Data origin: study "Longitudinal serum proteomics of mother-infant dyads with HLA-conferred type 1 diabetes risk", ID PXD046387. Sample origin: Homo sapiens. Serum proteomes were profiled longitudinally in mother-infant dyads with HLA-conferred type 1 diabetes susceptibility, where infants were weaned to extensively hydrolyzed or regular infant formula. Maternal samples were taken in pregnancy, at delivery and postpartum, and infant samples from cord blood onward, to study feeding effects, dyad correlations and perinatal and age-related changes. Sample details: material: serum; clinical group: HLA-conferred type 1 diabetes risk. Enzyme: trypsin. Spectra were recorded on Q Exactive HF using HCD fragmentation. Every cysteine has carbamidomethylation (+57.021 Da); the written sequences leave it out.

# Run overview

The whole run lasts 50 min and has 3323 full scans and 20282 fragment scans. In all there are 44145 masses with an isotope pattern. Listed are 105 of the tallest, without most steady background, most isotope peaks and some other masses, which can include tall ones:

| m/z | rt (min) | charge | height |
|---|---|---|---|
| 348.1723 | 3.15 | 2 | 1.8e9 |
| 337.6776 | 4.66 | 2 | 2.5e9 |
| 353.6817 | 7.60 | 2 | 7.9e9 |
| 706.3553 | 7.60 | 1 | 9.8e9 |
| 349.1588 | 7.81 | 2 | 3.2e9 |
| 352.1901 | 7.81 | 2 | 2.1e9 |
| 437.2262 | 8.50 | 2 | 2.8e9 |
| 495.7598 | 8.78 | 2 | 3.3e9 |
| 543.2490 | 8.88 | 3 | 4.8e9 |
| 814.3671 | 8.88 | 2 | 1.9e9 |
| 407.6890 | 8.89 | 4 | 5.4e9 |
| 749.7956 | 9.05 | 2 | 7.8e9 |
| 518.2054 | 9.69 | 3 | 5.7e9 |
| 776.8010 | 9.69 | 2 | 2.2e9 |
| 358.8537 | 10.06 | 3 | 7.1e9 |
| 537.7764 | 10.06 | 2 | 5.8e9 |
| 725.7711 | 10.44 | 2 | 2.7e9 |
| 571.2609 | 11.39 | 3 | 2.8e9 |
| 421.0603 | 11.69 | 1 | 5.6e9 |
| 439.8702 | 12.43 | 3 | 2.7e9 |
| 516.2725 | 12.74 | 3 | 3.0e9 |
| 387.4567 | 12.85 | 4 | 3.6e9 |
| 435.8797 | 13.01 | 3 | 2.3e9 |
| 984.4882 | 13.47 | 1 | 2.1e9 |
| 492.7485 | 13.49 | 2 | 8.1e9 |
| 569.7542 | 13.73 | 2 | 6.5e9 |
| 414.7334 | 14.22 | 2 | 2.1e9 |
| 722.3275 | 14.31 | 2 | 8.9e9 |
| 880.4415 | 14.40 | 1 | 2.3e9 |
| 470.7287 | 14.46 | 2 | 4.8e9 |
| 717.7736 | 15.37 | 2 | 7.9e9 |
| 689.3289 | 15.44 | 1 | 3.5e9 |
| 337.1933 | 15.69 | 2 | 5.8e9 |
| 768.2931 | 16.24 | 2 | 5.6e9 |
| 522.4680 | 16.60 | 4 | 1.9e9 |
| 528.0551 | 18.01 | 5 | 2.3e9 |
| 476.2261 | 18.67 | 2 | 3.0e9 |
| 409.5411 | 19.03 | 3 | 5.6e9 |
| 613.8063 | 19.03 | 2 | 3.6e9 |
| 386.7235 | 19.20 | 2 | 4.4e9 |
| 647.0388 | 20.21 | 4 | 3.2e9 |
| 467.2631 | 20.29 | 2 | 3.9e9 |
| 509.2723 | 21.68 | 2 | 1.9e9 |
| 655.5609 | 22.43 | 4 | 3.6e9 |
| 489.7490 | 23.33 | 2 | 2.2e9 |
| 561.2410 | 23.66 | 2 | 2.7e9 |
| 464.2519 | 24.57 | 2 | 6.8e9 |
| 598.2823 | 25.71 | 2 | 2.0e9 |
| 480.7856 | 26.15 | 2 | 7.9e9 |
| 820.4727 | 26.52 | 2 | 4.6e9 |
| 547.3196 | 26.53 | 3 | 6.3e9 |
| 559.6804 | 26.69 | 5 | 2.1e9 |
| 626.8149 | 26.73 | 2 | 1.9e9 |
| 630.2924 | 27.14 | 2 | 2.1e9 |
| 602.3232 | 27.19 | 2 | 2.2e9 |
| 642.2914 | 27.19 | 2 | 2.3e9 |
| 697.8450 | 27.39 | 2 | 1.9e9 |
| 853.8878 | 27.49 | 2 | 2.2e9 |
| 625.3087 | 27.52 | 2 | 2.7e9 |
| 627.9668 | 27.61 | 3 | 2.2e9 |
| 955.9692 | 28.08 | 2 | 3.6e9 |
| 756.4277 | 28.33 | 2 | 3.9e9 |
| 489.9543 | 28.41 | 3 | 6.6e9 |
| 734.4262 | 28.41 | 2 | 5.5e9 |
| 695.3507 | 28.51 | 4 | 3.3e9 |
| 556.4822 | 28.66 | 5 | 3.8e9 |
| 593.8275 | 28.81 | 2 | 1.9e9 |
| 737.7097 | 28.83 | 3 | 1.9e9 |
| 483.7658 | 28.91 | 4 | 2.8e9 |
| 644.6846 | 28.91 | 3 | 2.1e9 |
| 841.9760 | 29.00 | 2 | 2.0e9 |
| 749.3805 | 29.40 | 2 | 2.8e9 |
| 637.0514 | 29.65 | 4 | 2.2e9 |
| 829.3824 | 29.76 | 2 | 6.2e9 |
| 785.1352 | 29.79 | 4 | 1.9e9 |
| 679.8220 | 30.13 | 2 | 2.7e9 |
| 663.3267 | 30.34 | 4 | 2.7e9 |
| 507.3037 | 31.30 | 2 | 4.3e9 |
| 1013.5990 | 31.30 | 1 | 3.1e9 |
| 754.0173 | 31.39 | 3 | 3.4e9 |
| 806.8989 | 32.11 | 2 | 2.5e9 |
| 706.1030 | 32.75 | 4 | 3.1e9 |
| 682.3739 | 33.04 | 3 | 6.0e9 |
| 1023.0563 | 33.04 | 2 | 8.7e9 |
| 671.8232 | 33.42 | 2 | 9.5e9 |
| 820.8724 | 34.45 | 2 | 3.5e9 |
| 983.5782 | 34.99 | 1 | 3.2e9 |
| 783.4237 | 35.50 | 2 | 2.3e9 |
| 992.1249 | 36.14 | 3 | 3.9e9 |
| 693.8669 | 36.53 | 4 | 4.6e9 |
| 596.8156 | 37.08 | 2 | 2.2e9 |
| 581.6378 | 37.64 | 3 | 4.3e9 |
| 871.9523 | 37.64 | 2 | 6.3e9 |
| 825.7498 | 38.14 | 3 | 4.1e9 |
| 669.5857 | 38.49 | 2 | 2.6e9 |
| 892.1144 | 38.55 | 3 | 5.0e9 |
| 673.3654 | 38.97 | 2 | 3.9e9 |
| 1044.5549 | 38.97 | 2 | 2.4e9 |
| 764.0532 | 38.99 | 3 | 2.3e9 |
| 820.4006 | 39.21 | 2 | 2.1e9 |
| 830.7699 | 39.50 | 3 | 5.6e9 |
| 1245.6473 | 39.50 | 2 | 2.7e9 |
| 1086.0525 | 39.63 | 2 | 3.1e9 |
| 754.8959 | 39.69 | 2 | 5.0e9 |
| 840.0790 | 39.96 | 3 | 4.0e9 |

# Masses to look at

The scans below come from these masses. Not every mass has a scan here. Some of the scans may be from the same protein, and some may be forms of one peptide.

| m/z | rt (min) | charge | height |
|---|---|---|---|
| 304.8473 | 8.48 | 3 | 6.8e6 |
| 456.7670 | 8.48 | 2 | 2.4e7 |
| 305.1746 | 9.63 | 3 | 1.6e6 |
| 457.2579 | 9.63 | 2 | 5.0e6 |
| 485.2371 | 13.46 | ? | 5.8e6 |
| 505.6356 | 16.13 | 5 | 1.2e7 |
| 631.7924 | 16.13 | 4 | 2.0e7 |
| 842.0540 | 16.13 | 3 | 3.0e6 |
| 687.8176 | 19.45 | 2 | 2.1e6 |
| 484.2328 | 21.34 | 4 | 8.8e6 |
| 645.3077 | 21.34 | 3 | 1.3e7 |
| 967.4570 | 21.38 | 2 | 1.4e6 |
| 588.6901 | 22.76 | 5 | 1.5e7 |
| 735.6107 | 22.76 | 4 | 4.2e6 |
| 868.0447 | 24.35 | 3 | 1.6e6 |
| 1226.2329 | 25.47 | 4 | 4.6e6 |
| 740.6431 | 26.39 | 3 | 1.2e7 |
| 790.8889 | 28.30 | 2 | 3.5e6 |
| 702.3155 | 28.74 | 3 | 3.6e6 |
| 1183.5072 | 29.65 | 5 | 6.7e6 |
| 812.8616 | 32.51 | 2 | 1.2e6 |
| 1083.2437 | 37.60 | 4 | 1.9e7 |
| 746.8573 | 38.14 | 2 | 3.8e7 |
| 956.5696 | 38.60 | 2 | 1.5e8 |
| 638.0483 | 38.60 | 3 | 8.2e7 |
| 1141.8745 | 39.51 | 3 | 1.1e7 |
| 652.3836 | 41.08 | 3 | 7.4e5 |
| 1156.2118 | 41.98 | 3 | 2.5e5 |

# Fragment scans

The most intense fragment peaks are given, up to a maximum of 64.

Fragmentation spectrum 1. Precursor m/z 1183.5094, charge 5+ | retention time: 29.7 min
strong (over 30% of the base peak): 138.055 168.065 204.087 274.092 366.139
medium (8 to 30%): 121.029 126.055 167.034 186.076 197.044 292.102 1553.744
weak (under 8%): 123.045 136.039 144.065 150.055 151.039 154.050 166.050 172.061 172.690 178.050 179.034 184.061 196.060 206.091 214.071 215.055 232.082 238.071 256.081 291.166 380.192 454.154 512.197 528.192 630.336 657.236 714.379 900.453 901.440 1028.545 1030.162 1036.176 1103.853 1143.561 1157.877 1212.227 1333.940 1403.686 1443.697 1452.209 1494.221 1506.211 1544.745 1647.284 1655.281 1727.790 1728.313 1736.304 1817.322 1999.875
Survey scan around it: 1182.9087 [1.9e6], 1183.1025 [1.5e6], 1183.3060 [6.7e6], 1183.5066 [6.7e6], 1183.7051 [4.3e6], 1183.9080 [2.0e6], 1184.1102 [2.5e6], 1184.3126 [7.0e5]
Explained peaks:
291.166,y3
714.379,y6
900.453,y8
1028.545,y9
1143.561,y10
380.192,b3
630.336,b5
138.055,HexNAc fragment
144.065,HexNAc fragment
168.065,HexNAc-2H2O
186.076,HexNAc-H2O
204.087,HexNAc
366.139,HexHexNAc
512.197,HexHexNAcFuc
528.192,Hex2HexNAc
1036.176,Y1+++
1103.853,Y2+++
1157.877,Y3+++
1452.209,Y0++
1553.744,Y1++
1655.281,Y2++
1728.313,Y2+Fuc++
1736.304,Y3++
1817.322,Y4++
Candidate sequences: {"ELHHLQEQNVSNAFLDKGEFYIGSK with an N-glycan of about 3010 Da, composition not settled": "90%"}

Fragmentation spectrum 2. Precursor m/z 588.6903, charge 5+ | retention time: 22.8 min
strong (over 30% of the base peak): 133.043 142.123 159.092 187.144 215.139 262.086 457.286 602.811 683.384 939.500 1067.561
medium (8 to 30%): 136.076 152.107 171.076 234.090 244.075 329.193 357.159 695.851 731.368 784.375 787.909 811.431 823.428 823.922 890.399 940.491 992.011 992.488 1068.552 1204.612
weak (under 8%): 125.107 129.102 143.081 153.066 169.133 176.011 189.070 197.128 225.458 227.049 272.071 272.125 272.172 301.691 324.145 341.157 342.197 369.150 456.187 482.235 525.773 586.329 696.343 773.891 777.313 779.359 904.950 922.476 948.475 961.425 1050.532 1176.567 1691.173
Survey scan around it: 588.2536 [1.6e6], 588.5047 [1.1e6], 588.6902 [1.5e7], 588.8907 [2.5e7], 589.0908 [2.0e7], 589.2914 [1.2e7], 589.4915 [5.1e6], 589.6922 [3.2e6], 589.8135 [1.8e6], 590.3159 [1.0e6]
Explained peaks:
272.172,y2
329.193,y3
457.286,y4
586.329,y5
683.384,y6
342.197,y6++
811.431,y7
939.500,y8
1067.561,y9
1204.612,y10
602.811,y10++
695.851,y11++
731.368,y12++
787.909,y13++
823.428,y14++
904.950,y15++
948.475,y16++
784.375,y21+++
215.139,b2
922.476,y8-NH3
1050.532,y9-NH3
525.773,y9-NH3++
197.128,b2-H2O
357.159,b3-H2O
187.144,a2
234.090,TC-CO internal
244.075,TC-H2O internal
262.086,TC internal
324.145,WH internal
369.150,SSGH internal
482.235,QQQP internal
133.043,C(cam) immonium
136.076,Y immonium
159.092,W immonium
Candidate sequences: {"LTCTLSSGHSSYAIAWHQQQPEKGPR": "99%"}

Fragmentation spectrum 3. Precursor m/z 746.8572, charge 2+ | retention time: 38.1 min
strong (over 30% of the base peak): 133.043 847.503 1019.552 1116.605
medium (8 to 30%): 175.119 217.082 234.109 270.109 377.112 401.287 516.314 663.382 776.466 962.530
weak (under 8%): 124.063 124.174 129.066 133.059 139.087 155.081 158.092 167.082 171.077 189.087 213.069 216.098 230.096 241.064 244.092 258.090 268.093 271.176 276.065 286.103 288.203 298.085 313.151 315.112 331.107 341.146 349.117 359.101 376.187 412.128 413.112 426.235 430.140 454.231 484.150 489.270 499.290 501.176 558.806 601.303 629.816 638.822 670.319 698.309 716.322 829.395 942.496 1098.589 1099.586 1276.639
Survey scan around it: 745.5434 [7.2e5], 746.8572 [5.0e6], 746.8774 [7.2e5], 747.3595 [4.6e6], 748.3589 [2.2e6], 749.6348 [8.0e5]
Explained peaks:
175.119,y1
288.203,y2
401.287,y3
516.314,y4
663.382,y5
776.466,y6
847.503,y7
962.530,y8
1019.552,y9
1116.605,y10
558.806,y10++
1276.639,y11
638.822,y11++
217.082,b2
377.112,b3
158.092,y1-NH3
271.176,y2-NH3
499.290,y4-NH3
1098.589,y10-H2O
1099.586,y10-NH3
629.816,y11-H2O++
359.101,b3-H2O
189.087,a2
349.117,a3
155.081,PG internal
230.096,CP-CO internal
244.092,GDA internal
258.090,CP internal
270.109,PGD internal
276.065,DC internal
315.112,CPG internal
341.146,PGDA internal
376.187,LFD internal
430.140,DCPG internal
454.231,PGDAL internal
489.270,LFDL internal
133.043,C(cam) immonium
Candidate sequences: {"TDCPGDALFDLLR": "99%"}

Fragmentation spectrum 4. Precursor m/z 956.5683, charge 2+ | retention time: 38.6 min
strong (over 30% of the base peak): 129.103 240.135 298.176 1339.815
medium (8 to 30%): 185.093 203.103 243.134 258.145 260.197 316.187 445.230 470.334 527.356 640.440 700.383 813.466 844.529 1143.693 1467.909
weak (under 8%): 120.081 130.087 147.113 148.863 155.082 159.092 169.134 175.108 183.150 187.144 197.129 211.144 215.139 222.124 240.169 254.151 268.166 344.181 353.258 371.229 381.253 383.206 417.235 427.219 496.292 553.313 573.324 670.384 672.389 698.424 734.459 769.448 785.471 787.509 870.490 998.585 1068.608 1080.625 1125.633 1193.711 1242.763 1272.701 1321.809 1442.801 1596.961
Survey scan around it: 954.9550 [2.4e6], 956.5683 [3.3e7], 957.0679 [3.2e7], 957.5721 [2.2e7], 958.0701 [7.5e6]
Explained peaks:
147.113,y1
260.197,y2
470.334,y4
527.356,y5
640.440,y6
787.509,y7
844.529,y8
1143.693,y10
1242.763,y11
1339.815,y12
1467.909,y13
734.459,y13++
1596.961,y14
203.103,b2
316.187,b3
445.230,b4
573.324,b5
670.384,b6
769.448,b7
1068.608,b9
1125.633,b10
1272.701,b11
1442.801,b13
129.103,y1-H2O
130.087,y1-NH3
185.093,b2-H2O
298.176,b3-H2O
427.219,b4-H2O
175.108,a2
417.235,a4
155.082,GP internal
169.134,PV-CO internal
183.150,PI-CO internal
187.144,TI-CO internal
197.129,PV internal
211.144,PI internal
215.139,TI internal
240.135,EK-H2O internal
243.134,IE internal
258.145,EK internal
268.166,LGP internal
344.181,TIE internal
371.229,IEK internal
381.253,LGPI internal
383.206,PVW internal
496.292,PVWL internal
553.313,PVWLG internal
700.383,PVWLGF internal
120.081,F immonium
159.092,W immonium
Candidate sequences: {"TTIEKPVWLGFLGPIIK": "99%"}

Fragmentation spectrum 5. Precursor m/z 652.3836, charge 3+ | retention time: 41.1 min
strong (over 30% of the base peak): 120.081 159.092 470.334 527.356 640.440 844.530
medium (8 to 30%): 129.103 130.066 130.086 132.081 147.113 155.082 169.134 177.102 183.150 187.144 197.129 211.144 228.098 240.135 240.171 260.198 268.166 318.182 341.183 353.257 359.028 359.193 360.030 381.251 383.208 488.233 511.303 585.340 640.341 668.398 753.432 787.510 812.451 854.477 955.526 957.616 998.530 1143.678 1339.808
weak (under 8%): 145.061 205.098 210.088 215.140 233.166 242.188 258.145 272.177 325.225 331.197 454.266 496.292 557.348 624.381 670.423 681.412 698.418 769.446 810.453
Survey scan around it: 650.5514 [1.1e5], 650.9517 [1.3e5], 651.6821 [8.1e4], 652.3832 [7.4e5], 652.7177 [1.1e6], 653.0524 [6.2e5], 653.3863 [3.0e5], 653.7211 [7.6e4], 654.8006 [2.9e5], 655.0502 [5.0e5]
Compared with scan 4, the neutral mass is about 43.01 Da heavier. The peaks in common include that scan's y1, y2, y4, y5, y6, y7, y8 and y12. Moved by the same mass: scan 4's b3 to 359.193, b4 to 488.233, b7 to 812.451.
Explained peaks:
147.113,y1
260.198,y2
187.144,y3++
470.334,y4
527.356,y5
640.440,y6
787.510,y7
844.530,y8
957.616,y9
1339.808,y12
145.061,b1
359.193,b3
488.233,b4
812.451,b7
998.530,b8
129.103,y1-H2O
130.086,y1-NH3
242.188,y2-H2O
228.098,b2-H2O
341.183,b3-H2O
331.197,a3
155.082,GP internal
169.134,PV-CO internal
177.102,GF-CO internal
183.150,PI-CO internal
197.129,PV internal
205.098,GF internal
211.144,PI internal
215.140,TI internal
240.135,EK-H2O internal
258.145,EK internal
268.166,LGP internal
318.182,LGF internal
325.225,KPV internal
381.251,LGPI internal
383.208,PVW internal
454.266,EKPV internal
496.292,PVWL internal
511.303,KPVW internal
120.081,F immonium
159.092,W immonium
Candidate sequences: {"[Carbamyl]-TTIEKPVWLGFLGPIIK": "90%"}

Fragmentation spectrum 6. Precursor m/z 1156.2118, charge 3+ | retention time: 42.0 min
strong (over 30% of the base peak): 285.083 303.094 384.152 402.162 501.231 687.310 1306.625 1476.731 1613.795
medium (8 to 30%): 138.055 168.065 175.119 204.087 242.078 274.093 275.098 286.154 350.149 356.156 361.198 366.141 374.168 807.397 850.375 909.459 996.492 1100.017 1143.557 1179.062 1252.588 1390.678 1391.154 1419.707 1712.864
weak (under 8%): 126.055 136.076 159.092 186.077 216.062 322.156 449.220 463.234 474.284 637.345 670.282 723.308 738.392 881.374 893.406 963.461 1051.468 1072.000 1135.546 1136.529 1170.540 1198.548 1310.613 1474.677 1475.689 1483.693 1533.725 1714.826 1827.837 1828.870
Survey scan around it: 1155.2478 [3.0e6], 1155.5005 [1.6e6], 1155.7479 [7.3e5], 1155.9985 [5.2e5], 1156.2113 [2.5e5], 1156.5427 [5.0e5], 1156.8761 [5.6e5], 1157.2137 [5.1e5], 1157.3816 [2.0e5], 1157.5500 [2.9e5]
Explained peaks:
175.119,y1
361.198,y2
474.284,y3
637.345,y4
738.392,y5
909.459,y7
996.492,y8
1143.557,y9
1306.625,y10
1419.707,y11
1476.731,y12
1613.795,y13
807.397,y13++
1712.864,y14
1100.017,y19++
1135.546,y20++
1179.062,y21++
1252.588,y22++
1483.693,y25++
216.062,b2
303.094,b3
402.162,b4
501.231,b5
687.310,b6
850.375,b7
963.461,b8
1170.540,y21-NH3++
285.083,b3-H2O
384.152,b4-H2O
1072.000,b20-H2O++
275.098,a3
374.168,a4
286.154,VW internal
322.156,WY-CO internal
350.149,WY internal
449.220,VWY internal
463.234,WYL internal
136.076,Y immonium
159.092,W immonium
Candidate sequences: {"[Carbamyl]-GDSVVWYLFSAGNEADVHGIYFSGNTYLWR": "90%"}

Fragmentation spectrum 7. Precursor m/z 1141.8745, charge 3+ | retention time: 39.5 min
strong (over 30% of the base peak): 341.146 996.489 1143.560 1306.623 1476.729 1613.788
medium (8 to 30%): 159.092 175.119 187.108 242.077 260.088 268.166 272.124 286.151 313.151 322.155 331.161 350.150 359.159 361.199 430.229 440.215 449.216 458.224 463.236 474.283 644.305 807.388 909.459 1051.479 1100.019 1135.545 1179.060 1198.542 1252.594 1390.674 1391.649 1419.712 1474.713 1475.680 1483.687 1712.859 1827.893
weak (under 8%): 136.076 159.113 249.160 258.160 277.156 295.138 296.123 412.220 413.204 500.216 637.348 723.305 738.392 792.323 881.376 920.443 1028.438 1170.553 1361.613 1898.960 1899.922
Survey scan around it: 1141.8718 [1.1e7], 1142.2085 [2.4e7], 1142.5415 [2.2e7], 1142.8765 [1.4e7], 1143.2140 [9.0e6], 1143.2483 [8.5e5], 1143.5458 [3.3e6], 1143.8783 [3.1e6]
Against scan 6, the neutral mass is about 43.01 Da lighter. The peaks in common include that scan's y13, y13++, y14, y19++, y20++, y21++, y22++ and y25++. Shifted by that mass: scan 6's b3 to 260.088, b4 to 359.159, b5 to 458.224, b6 to 644.305, b8 to 920.443.
Explained peaks:
175.119,y1
361.199,y2
474.283,y3
637.348,y4
738.392,y5
909.459,y7
996.489,y8
1143.560,y9
1306.623,y10
1419.712,y11
1476.729,y12
1613.788,y13
807.388,y13++
1712.859,y14
1827.893,y15
1100.019,y19++
1135.545,y20++
1179.060,y21++
1252.594,y22++
1390.674,y24++
1483.687,y25++
260.088,b3
359.159,b4
458.224,b5
644.305,b6
920.443,b8
1475.680,b27++
1170.553,y21-NH3++
1474.713,y25-H2O++
242.077,b3-H2O
341.146,b4-H2O
440.215,b5-H2O
331.161,a4
430.229,a5
159.113,SV-CO internal
187.108,SV internal
249.160,YL-CO internal
277.156,YL internal
322.155,WY-CO internal
350.150,WY internal
449.216,VWY internal
463.236,WYL internal
136.076,Y immonium
159.092,W immonium
Candidate sequences: {"GDSVVWYLFSAGNEADVHGIYFSGNTYLWR": "99%"}

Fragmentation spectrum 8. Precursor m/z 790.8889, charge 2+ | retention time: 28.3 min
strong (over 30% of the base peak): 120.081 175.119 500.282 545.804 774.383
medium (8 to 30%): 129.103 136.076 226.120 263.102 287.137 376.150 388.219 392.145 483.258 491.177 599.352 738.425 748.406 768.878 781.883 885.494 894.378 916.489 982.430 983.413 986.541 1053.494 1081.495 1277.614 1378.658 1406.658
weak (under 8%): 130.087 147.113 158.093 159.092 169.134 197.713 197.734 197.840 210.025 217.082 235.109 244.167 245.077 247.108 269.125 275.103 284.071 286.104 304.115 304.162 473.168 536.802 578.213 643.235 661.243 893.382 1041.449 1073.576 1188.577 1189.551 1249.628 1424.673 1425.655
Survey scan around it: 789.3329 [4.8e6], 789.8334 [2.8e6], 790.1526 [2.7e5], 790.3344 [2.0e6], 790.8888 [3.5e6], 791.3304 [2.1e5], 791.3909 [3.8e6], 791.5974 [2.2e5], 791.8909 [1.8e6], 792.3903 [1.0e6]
Explained peaks:
175.119,y1
304.162,y2
500.282,y4
599.352,y5
545.804,y9++
275.103,b2
376.150,b3
491.177,b4
578.213,b5
982.430,b8
1081.495,b9
1277.614,b11
1406.658,b12
158.093,y1-NH3
287.137,y2-NH3
483.258,y4-NH3
738.425,y6-NH3
885.494,y7-NH3
986.541,y8-NH3
1073.576,y9-NH3
536.802,y9-H2O++
473.168,b4-H2O
661.243,b6-H2O
247.108,a2
1053.494,a9
1249.628,a11
1378.658,a12
781.883,precursor-H2O++
217.082,TD internal
286.104,TDS-H2O internal
304.115,TDS internal
120.081,F immonium
136.076,Y immonium
Candidate sequences: {"[Gln->pyro-Glu]-QYTDSTFRVPVER": "99%"}

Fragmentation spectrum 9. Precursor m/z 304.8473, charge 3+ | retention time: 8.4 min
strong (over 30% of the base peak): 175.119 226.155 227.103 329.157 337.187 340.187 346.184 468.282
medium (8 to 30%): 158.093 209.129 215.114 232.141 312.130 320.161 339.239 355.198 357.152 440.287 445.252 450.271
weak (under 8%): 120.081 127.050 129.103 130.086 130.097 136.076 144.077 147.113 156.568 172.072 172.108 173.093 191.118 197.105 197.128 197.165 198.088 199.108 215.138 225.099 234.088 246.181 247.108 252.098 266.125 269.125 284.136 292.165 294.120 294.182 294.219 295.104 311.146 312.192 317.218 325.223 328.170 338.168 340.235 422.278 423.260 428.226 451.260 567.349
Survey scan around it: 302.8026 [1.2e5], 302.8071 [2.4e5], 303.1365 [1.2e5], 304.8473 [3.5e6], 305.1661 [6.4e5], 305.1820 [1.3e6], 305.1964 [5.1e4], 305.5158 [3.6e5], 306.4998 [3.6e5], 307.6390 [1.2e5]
Explained peaks:
175.119,y1
232.141,y2
346.184,y3
445.252,y4
226.155,b2
355.198,b3
468.282,b4
567.349,b5
158.093,y1-NH3
215.114,y2-NH3
329.157,y3-NH3
428.226,y4-NH3
209.129,b2-NH3
337.187,b3-H2O
338.168,b3-NH3
450.271,b4-H2O
451.260,b4-NH3
440.287,a4
144.077,NG-CO internal
172.072,NG internal
199.108,PE-CO internal
227.103,PE internal
340.187,PEL internal
Candidate sequences: {"KPELVNGR": "99%"}

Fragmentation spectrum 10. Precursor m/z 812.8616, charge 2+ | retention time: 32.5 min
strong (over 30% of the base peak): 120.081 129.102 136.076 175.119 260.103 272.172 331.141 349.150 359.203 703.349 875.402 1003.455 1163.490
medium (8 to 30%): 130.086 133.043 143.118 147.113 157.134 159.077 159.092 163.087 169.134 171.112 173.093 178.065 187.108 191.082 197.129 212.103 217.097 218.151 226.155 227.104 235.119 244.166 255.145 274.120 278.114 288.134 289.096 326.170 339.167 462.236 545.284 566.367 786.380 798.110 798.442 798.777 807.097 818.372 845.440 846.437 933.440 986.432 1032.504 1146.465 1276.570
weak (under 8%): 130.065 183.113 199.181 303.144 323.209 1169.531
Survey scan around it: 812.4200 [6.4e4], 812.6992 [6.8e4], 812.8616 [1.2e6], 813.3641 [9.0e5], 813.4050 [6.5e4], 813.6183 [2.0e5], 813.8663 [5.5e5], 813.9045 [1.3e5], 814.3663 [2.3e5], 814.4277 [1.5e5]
Explained peaks:
175.119,y1
272.172,y2
359.203,y3
545.284,y4
703.349,y6
818.372,y7
875.402,y8
1003.455,y9
1163.490,y10
1276.570,y11
191.082,b1
278.114,b2
349.150,b3
462.236,b4
255.145,y2-NH3
986.432,y9-NH3
1146.465,y10-NH3
260.103,b2-H2O
331.141,b3-H2O
163.087,a1
159.077,SA internal
274.120,IC internal
288.134,TW internal
289.096,CQ internal
120.081,F immonium
133.043,C(cam) immonium
159.092,W immonium
Candidate sequences: {"[Carbamyl]-FSAICQGDGTWSPR": "90%"}

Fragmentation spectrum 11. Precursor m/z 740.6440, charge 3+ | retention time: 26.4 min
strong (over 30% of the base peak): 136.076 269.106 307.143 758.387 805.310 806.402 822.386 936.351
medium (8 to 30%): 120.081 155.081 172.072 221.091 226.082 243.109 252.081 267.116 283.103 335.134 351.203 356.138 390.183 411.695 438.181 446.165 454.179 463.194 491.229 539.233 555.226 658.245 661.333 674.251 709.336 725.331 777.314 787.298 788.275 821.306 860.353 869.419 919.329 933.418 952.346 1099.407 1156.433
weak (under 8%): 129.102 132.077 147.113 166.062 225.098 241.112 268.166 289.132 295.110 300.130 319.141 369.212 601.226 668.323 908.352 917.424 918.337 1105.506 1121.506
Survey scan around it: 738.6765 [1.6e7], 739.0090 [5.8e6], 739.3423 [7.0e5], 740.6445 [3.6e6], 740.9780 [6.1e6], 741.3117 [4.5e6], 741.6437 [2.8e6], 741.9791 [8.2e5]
Explained peaks:
147.113,y1
307.143,y2
454.179,y3
555.226,y4
725.331,y6
822.386,y7
411.695,y7++
1121.506,y10
269.106,b2
356.138,b3
601.226,b5
658.245,b6
805.310,b7
936.351,b8
1099.407,b9
1156.433,b10
129.102,y1-H2O
289.132,y2-H2O
390.183,y3-CH4SO
491.229,y4-CH4SO
661.333,y6-CH4SO
758.387,y7-CH4SO
933.418,y8-NH3
787.298,b7-H2O
918.337,b8-H2O
919.329,b8-NH3
241.112,a2
777.314,a7
908.352,a8
155.081,PG internal
172.072,NG internal
221.091,YG internal
225.098,HS internal
243.109,NQ internal
267.116,MY-CO internal
268.166,PGL internal
295.110,MY internal
300.130,GNQ internal
319.141,NGF internal
335.134,YGN internal
369.212,PGLT internal
463.194,YGNQ internal
120.081,F immonium
136.076,Y immonium
Candidate sequences: {"MHSMNGFMYGNQPGLTM[Oxidation]CK": "99%"}

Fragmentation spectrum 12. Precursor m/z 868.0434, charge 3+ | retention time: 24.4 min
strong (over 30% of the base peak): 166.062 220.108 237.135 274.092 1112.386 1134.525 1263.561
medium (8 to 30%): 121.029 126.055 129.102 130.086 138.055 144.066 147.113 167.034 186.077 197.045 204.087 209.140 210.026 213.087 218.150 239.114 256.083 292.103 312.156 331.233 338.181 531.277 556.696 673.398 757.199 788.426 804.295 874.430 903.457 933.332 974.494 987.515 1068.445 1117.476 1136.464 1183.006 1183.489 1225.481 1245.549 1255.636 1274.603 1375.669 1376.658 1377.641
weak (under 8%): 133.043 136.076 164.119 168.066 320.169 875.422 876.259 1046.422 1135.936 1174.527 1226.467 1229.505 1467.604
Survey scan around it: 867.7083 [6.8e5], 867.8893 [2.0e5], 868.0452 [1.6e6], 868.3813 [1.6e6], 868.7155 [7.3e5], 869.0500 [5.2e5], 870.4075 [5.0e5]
Explained peaks: -
Candidate sequences: unknown

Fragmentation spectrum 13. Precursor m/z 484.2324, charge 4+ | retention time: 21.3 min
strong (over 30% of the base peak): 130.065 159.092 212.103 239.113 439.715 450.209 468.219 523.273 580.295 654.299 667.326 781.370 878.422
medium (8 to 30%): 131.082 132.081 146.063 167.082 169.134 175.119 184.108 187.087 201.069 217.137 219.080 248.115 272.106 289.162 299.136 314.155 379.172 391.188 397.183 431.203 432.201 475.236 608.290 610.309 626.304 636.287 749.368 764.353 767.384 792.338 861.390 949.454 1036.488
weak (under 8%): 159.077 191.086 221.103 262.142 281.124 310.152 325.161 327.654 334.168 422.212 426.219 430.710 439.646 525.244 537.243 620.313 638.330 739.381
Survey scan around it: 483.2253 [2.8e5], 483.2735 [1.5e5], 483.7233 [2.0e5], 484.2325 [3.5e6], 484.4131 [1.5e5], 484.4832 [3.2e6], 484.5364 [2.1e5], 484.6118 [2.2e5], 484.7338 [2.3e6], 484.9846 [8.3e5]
Explained peaks:
175.119,y1
289.162,y2
426.219,y3
523.273,y4
262.142,y4++
580.295,y5
667.326,y6
334.168,y6++
781.370,y7
391.188,y7++
878.422,y8
439.715,y8++
949.454,y9
475.236,y9++
1036.488,y10
239.113,b2
310.152,b3
397.183,b4
468.219,b5
654.299,b6
327.654,b6++
767.384,b7
325.161,y6-H2O++
861.390,y8-NH3
430.710,y8-H2O++
431.203,y8-NH3++
221.103,b2-H2O
379.172,b4-H2O
450.209,b5-H2O
636.287,b6-H2O
749.368,b7-H2O
626.304,a6
131.082,AS-CO internal
159.077,AS internal
184.108,PN-CO internal
191.086,MS-CO internal
201.069,MS-H2O internal
212.103,PN internal
219.080,MS internal
281.124,PNS-H2O internal
299.136,PNS internal
159.092,W immonium
Candidate sequences: {"HTASAWLMSAPNSGPHNR": "99%"}

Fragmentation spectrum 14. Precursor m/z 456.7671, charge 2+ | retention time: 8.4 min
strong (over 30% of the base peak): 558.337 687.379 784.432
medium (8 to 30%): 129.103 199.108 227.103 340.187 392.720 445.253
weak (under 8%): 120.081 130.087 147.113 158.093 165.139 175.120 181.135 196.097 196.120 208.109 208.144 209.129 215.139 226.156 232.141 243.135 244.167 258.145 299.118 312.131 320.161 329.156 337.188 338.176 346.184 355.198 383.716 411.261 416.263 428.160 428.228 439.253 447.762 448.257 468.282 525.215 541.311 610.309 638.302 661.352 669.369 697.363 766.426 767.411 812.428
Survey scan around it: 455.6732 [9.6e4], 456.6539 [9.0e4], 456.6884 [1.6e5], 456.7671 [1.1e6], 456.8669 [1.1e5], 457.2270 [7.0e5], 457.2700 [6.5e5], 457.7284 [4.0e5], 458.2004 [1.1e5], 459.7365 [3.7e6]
Same neutral mass as scan 9, at another charge and at about the same time. The peaks in common include scan 9's b2, b3, b4, y1, y2, y3 and y4.
Explained peaks:
175.120,y1
232.141,y2
346.184,y3
445.253,y4
558.337,y5
687.379,y6
784.432,y7
392.720,y7++
226.156,b2
355.198,b3
468.282,b4
158.093,y1-NH3
329.156,y3-NH3
428.228,y4-NH3
541.311,y5-NH3
669.369,y6-H2O
766.426,y7-H2O
767.411,y7-NH3
383.716,y7-H2O++
208.144,b2-H2O
209.129,b2-NH3
337.188,b3-H2O
338.176,b3-NH3
447.762,precursor-H2O++
448.257,precursor-NH3++
199.108,PE-CO internal
215.139,EL-CO internal
227.103,PE internal
243.135,EL internal
340.187,PEL internal
439.253,PELV internal
Candidate sequences: {"KPELVNGR": "99%"}

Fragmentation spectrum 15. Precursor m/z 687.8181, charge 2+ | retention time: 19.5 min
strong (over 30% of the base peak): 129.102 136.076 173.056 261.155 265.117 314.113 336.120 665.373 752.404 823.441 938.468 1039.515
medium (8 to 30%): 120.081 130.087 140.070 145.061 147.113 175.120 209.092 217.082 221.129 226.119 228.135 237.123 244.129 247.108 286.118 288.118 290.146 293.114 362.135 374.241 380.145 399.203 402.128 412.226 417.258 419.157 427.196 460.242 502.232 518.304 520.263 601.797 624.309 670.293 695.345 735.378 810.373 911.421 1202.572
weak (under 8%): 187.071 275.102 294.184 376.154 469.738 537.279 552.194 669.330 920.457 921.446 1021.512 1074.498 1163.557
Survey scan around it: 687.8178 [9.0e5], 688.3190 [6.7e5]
Explained peaks:
147.113,y1
417.258,y3
518.304,y4
665.373,y5
752.404,y6
823.441,y7
412.226,y7++
938.468,y8
469.738,y8++
1039.515,y9
520.263,y9++
1202.572,y10
601.797,y10++
173.056,b1
336.120,b2
552.194,b4
129.102,y1-H2O
130.087,y1-NH3
735.378,y6-NH3
920.457,y8-H2O
921.446,y8-NH3
1021.512,y9-H2O
419.157,b3-H2O
145.061,a1
187.071,DA internal
217.082,TD internal
237.123,YT-CO internal
247.108,YT-H2O internal
265.117,YT internal
288.118,TDA internal
362.135,YTD-H2O internal
380.145,YTD internal
120.081,F immonium
136.076,Y immonium
Candidate sequences: {"[Carbamyl]-EYTDASFTNRK": "85%", "none of these": "15%"}

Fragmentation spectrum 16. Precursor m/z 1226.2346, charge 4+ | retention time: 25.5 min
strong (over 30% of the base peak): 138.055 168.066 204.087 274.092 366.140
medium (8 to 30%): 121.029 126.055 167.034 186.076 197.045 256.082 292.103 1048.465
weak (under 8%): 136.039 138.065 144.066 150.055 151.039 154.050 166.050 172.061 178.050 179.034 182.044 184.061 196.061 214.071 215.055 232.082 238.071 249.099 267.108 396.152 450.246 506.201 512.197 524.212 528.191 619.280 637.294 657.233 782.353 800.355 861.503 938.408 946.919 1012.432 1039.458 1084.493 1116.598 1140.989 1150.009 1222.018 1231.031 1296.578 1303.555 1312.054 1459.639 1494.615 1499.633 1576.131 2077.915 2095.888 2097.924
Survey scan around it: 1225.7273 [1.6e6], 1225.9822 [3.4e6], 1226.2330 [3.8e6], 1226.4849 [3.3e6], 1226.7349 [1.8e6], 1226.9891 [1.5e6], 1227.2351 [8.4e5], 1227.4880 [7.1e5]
Explained peaks:
450.246,y3
267.108,b2
396.152,b3
524.212,b5
637.294,b6
800.355,b7
1012.432,b9
249.099,b2-H2O
506.201,b5-H2O
619.280,b6-H2O
782.353,b7-H2O
138.055,HexNAc fragment
144.066,HexNAc fragment
168.066,HexNAc-2H2O
186.076,HexNAc-H2O
204.087,HexNAc
274.092,NeuAc-H2O
292.103,NeuAc
366.140,HexHexNAc
512.197,HexHexNAcFuc
528.191,Hex2HexNAc
657.233,HexHexNAcNeuAc
946.919,Y0++
1048.465,Y1++
1150.009,Y2++
1231.031,Y3++
1312.054,Y4++
Candidate sequences: {"EHEGAIYPDN[Glycan:HexNAc5Hex6Fuc1NeuAc3]TTDFQR at M+2": "90%"}

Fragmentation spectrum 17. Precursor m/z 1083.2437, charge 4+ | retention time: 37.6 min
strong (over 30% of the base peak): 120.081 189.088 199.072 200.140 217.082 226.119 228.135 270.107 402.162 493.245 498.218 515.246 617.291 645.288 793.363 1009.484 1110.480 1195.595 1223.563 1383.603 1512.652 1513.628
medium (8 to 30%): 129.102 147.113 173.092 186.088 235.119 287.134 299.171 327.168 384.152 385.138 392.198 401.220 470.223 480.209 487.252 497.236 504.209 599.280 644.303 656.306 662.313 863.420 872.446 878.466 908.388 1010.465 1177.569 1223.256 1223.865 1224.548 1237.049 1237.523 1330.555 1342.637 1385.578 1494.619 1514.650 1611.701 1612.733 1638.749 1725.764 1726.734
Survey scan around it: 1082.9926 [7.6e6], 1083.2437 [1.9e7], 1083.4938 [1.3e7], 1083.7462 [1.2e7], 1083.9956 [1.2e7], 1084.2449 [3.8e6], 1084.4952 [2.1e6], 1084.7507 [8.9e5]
Explained peaks:
147.113,y1
392.198,y4
493.245,y5
656.306,y6
793.363,y7
908.388,y8
1110.480,y10
1223.563,y11
1383.603,y12
1512.652,y13
1611.701,y14
1725.764,y15
1237.049,y22++
217.082,b2
402.162,b4
515.246,b5
662.313,b6
129.102,y1-H2O
1494.619,y13-H2O
199.072,b2-H2O
270.107,b3-H2O
384.152,b4-H2O
385.138,b4-NH3
497.236,b5-H2O
498.218,b5-NH3
644.303,b6-H2O
645.288,b6-NH3
189.088,a2
487.252,a5
173.092,TA internal
186.088,AN internal
200.140,NL-CO internal
226.119,PQ internal
228.135,NL internal
287.134,TAN internal
299.171,ANL internal
327.168,PQT internal
504.209,ECLT internal
120.081,F immonium
Candidate sequences: {"DTANLFPQTSLTLHMWPDTEGTFNVECLTTDHYTGGMK at M+1": "45%", "DTANLFPQTSLTLHMWPDTEGTFN[Deamidated]VECLTTDHYTGGMK": "35%", "none of these": "20%"}

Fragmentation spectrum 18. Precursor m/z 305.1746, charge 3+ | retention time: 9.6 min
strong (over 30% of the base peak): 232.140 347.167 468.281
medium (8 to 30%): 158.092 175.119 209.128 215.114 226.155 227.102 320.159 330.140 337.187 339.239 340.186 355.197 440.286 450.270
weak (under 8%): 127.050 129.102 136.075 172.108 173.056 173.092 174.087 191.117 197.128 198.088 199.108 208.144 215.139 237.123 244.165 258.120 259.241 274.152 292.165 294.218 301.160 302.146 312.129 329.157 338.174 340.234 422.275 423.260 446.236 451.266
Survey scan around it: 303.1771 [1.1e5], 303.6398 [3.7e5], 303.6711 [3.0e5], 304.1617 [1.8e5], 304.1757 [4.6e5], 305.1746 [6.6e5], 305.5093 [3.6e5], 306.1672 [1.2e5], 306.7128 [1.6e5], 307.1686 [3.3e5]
Relative to scan 9, the neutral mass is about 0.98 Da heavier. Recurring here: that scan's b2, b3, b4, y1 and y2. Moved by the same mass: scan 9's y3 to 347.167, y4 to 446.236.
Explained peaks:
175.119,y1
232.140,y2
347.167,y3
174.087,y3++
446.236,y4
226.155,b2
355.197,b3
468.281,b4
158.092,y1-NH3
215.114,y2-NH3
329.157,y3-H2O
330.140,y3-NH3
208.144,b2-H2O
209.128,b2-NH3
337.187,b3-H2O
338.174,b3-NH3
450.270,b4-H2O
440.286,a4
173.056,N[Deamidated]G internal
199.108,PE-CO internal
227.102,PE internal
340.186,PEL internal
Candidate sequences: {"KPELVN[Deamidated]GR": "90%"}

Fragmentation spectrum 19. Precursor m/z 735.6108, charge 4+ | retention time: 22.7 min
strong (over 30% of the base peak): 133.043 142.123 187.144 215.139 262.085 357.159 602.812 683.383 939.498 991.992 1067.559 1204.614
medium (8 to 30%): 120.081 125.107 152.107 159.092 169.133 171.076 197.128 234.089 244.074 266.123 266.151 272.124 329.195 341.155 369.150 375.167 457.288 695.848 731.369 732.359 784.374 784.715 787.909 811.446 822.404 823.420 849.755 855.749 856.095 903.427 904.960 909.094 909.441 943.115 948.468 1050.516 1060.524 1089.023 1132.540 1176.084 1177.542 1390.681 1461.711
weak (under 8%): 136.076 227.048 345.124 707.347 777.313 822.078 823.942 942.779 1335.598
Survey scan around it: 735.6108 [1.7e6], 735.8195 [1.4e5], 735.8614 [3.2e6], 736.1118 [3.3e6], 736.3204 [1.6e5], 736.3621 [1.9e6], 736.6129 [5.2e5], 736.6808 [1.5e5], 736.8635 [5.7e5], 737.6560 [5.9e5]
The same neutral mass as scan 2, in a different charge state and at about the same time. Recurring here: that scan's y10++, y11++, y12++, y13++, y14++, y15++, y16++ and y21+++.
Explained peaks:
329.195,y3
457.288,y4
683.383,y6
811.446,y7
939.498,y8
1067.559,y9
1204.614,y10
602.812,y10++
1390.681,y11
695.848,y11++
1461.711,y12
731.369,y12++
787.909,y13++
823.420,y14++
904.960,y15++
948.468,y16++
991.992,y17++
1060.524,y18++
707.347,y18+++
1089.023,y19++
1132.540,y20++
1176.084,y21++
784.374,y21+++
822.078,y22+++
855.749,y23+++
909.094,y24+++
942.779,y25+++
215.139,b2
375.167,b3
1177.542,b21++
1050.516,y9-NH3
197.128,b2-H2O
357.159,b3-H2O
187.144,a2
234.089,TC-CO internal
244.074,TC-H2O internal
262.085,TC internal
266.123,HQ internal
369.150,SSGH internal
133.043,C(cam) immonium
136.076,Y immonium
159.092,W immonium
784.715,y21+++ 13C
943.115,y25+++ 13C
Candidate sequences: {"LTCTLSSGHSSYAIAWHQQQPEKGPR": "99%"}

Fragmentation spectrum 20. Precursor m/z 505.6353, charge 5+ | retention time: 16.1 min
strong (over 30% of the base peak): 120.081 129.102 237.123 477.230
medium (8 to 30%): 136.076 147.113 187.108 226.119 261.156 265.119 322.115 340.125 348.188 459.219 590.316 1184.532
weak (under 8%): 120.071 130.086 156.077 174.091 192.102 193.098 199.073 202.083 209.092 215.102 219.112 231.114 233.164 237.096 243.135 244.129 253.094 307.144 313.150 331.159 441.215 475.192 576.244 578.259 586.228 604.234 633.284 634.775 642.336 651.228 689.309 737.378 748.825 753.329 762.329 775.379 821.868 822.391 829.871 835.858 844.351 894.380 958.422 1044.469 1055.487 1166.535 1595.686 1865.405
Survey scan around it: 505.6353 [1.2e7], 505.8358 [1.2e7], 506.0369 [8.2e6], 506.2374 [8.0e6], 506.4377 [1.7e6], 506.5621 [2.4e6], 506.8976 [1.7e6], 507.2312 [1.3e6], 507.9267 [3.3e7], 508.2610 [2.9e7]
Explained peaks:
147.113,y1
261.156,y2
348.188,y3
477.230,y4
590.316,y5
737.378,y6
265.119,b2
604.234,b5
958.422,b8
829.871,b14++
894.380,b15++
129.102,y1-H2O
130.086,y1-NH3
244.129,y2-NH3
331.159,y3-NH3
459.219,y4-H2O
586.228,b5-H2O
237.123,a2
576.244,a5
202.083,SN internal
243.135,IE internal
253.094,DH internal
322.115,SDH-H2O internal
340.125,SDH internal
120.081,F immonium
136.076,Y immonium
Candidate sequences: {"TYSDHPEKVNKDDEEFIESNK": "99%"}

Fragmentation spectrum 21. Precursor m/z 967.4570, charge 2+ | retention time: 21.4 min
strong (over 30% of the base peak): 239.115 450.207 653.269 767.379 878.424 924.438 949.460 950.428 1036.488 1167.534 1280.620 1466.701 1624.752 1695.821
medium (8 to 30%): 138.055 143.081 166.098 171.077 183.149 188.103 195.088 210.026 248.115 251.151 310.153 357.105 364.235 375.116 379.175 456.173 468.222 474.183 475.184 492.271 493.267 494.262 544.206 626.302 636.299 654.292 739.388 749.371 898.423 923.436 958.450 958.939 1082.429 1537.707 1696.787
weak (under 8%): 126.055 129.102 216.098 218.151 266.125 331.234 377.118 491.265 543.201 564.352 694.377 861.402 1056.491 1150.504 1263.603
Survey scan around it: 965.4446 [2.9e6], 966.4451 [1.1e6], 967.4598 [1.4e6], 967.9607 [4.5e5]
The same neutral mass as scan 13, in a different charge state and at about the same time. Shared peaks include scan 13's b2, b3, b5, b6, b7, y8, y9 and y10.
Explained peaks:
878.424,y8
949.460,y9
1036.488,y10
1167.534,y11
1280.620,y12
1466.701,y13
1537.707,y14
1624.752,y15
1695.821,y16
239.115,b2
310.153,b3
468.222,b5
654.292,b6
767.379,b7
898.423,b8
1056.491,b10
861.402,y8-NH3
1150.504,y11-NH3
1263.603,y12-NH3
379.175,b4-H2O
450.207,b5-H2O
636.299,b6-H2O
749.371,b7-H2O
626.302,a6
739.388,a7
958.450,precursor-H2O++
958.939,precursor-NH3++
Candidate sequences: {"HTASAWLMSAPNSGPHNR": "99%"}

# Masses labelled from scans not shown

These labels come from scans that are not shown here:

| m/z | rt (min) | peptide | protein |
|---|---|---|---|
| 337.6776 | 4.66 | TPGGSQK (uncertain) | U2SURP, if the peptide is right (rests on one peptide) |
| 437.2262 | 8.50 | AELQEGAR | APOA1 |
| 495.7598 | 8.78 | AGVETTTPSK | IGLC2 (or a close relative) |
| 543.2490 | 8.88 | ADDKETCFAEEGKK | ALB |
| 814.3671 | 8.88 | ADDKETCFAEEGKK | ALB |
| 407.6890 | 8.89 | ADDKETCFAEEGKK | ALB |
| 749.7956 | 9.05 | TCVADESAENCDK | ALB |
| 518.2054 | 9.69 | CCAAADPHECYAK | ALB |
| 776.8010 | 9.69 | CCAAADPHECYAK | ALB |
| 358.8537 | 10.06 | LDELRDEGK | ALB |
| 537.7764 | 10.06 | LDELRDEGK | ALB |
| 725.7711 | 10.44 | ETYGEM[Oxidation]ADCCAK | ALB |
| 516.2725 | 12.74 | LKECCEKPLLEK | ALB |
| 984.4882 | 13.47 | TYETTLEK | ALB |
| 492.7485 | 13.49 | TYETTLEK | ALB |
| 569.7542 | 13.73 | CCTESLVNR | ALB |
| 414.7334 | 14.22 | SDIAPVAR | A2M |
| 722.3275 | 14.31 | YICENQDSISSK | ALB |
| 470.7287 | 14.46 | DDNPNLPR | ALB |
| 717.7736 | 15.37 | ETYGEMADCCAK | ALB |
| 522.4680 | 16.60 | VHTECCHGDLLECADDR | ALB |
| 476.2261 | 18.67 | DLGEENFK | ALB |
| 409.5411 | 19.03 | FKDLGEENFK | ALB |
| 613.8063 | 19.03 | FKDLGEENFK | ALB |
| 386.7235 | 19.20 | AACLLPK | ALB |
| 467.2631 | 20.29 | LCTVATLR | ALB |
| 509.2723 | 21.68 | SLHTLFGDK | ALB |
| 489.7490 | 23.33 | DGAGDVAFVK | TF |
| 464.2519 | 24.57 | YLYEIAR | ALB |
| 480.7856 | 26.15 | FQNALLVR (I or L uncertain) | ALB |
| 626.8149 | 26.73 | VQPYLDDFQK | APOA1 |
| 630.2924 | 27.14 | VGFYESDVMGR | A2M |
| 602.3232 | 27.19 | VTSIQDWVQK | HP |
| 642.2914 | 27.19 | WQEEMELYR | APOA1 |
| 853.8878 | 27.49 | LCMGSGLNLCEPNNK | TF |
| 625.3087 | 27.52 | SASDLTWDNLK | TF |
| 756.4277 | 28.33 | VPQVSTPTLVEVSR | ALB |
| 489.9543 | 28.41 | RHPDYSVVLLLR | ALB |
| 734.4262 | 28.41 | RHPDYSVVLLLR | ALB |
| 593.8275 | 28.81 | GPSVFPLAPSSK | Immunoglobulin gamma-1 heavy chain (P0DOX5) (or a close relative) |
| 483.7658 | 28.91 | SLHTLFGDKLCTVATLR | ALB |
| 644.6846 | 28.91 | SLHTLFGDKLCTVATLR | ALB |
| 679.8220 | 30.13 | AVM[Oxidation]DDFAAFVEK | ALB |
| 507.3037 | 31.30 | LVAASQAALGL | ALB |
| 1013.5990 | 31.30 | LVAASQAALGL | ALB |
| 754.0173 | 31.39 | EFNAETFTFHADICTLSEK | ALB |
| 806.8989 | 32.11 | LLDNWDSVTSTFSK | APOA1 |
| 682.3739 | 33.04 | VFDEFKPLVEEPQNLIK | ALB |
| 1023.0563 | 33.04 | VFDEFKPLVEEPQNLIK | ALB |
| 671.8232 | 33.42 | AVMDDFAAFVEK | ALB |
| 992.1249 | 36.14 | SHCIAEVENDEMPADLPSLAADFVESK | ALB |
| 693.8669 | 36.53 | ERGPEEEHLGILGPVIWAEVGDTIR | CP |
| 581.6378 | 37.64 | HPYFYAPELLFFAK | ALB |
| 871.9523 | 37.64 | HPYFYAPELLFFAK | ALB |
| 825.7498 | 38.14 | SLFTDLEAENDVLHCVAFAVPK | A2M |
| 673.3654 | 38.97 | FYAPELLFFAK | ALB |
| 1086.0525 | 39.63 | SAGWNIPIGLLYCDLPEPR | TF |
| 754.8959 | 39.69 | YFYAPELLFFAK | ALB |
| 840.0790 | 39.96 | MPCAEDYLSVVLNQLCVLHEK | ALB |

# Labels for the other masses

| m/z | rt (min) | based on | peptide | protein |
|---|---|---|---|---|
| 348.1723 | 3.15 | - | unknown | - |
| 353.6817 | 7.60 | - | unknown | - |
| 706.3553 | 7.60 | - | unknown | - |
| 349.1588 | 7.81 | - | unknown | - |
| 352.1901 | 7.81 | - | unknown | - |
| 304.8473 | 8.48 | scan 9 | KPELVNGR | C4BPA |
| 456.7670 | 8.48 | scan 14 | KPELVNGR | C4BPA |
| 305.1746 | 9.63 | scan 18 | KPELVN[Deamidated]GR | C4BPA |
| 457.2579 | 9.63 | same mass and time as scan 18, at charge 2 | KPELVN[Deamidated]GR | C4BPA |
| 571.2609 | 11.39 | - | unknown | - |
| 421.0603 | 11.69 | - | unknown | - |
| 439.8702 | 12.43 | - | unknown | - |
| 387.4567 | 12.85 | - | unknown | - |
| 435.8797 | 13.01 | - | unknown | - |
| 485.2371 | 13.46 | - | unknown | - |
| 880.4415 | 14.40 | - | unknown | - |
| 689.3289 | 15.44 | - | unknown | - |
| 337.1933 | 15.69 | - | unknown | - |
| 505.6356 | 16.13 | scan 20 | TYSDHPEKVNKDDEEFIESNK | CP |
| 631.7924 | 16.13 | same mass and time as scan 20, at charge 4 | TYSDHPEKVNKDDEEFIESNK | CP |
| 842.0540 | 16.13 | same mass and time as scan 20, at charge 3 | TYSDHPEKVNKDDEEFIESNK | CP |
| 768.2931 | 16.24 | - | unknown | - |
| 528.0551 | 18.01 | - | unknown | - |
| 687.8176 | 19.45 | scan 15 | [Carbamyl]-EYTDASFTNRK | CP |
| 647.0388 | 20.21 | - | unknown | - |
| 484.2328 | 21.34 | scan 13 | HTASAWLMSAPNSGPHNR | PGLYRP2 |
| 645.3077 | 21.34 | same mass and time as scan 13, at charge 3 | HTASAWLMSAPNSGPHNR | PGLYRP2 |
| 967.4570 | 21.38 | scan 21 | HTASAWLMSAPNSGPHNR | PGLYRP2 |
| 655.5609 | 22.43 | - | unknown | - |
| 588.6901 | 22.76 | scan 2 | LTCTLSSGHSSYAIAWHQQQPEKGPR | IGLV4-69 |
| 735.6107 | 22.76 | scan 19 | LTCTLSSGHSSYAIAWHQQQPEKGPR | IGLV4-69 |
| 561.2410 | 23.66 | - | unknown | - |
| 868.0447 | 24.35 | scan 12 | unknown | - |
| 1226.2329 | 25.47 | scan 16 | EHEGAIYPDN[Glycan:HexNAc5Hex6Fuc1NeuAc3]TTDFQR at M+2 | CP |
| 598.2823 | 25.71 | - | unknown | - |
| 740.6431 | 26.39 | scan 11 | MHSMNGFMYGNQPGLTM[Oxidation]CK | CP |
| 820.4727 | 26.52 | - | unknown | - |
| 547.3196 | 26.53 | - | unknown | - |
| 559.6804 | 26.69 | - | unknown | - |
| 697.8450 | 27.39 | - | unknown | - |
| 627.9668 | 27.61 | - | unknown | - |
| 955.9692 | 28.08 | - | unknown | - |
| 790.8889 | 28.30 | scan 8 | [Gln->pyro-Glu]-QYTDSTFRVPVER | CP |
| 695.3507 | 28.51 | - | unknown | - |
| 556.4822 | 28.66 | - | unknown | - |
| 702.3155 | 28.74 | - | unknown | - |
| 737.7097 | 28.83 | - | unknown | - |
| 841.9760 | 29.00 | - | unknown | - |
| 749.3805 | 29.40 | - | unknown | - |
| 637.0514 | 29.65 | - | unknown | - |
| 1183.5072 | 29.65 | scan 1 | ELHHLQEQNVSNAFLDKGEFYIGSK, glycosylated (about 3010 Da of glycan, composition uncertain) | CP |
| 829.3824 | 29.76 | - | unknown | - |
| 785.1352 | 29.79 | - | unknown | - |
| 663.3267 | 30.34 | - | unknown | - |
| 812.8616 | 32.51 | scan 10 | [Carbamyl]-FSAICQGDGTWSPR | C4BPA |
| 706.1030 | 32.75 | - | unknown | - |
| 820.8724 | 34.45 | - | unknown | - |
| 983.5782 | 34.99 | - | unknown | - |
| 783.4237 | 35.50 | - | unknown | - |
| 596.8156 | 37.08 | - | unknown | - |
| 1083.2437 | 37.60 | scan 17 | DTANLFPQTSLTLHMWPDTEGTFNVECLTTDHYTGGMK at M+1 (only a guess) | CP, if the peptide is right |
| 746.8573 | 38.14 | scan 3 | TDCPGDALFDLLR | PGLYRP2 |
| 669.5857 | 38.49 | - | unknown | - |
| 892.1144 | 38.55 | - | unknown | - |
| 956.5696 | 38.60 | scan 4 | TTIEKPVWLGFLGPIIK | CP |
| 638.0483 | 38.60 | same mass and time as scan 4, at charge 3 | TTIEKPVWLGFLGPIIK | CP |
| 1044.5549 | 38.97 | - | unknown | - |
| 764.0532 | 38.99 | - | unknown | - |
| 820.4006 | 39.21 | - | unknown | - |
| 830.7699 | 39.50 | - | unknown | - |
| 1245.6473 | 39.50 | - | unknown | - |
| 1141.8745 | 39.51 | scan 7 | GDSVVWYLFSAGNEADVHGIYFSGNTYLWR | CP |
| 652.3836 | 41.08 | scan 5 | [Carbamyl]-TTIEKPVWLGFLGPIIK | CP |
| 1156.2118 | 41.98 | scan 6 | [Carbamyl]-GDSVVWYLFSAGNEADVHGIYFSGNTYLWR | CP |

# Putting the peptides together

- Scans 1, 4, 5, 6, 7, 8, 11, 15, 16 and 20: 8 peptides of Ceruloplasmin (CP, P00450). These scans cover residues 82-98, 129-144, 427-437, 620-668, 754-778, 786-798 and 937-957 of its 1065 residues. Scan 17 may belong here too.
- Scans 3, 13 and 21: 2 peptides of N-acetylmuramoyl-L-alanine amidase (PGLYRP2, Q96PD5). These scans cover residues 48-65 and 528-540 of its 576 residues.
- Scans 9, 10, 14 and 18: 2 peptides of C4b-binding protein alpha chain (C4BPA, P04003). These scans cover residues 405-418 and 486-493 of its 597 residues.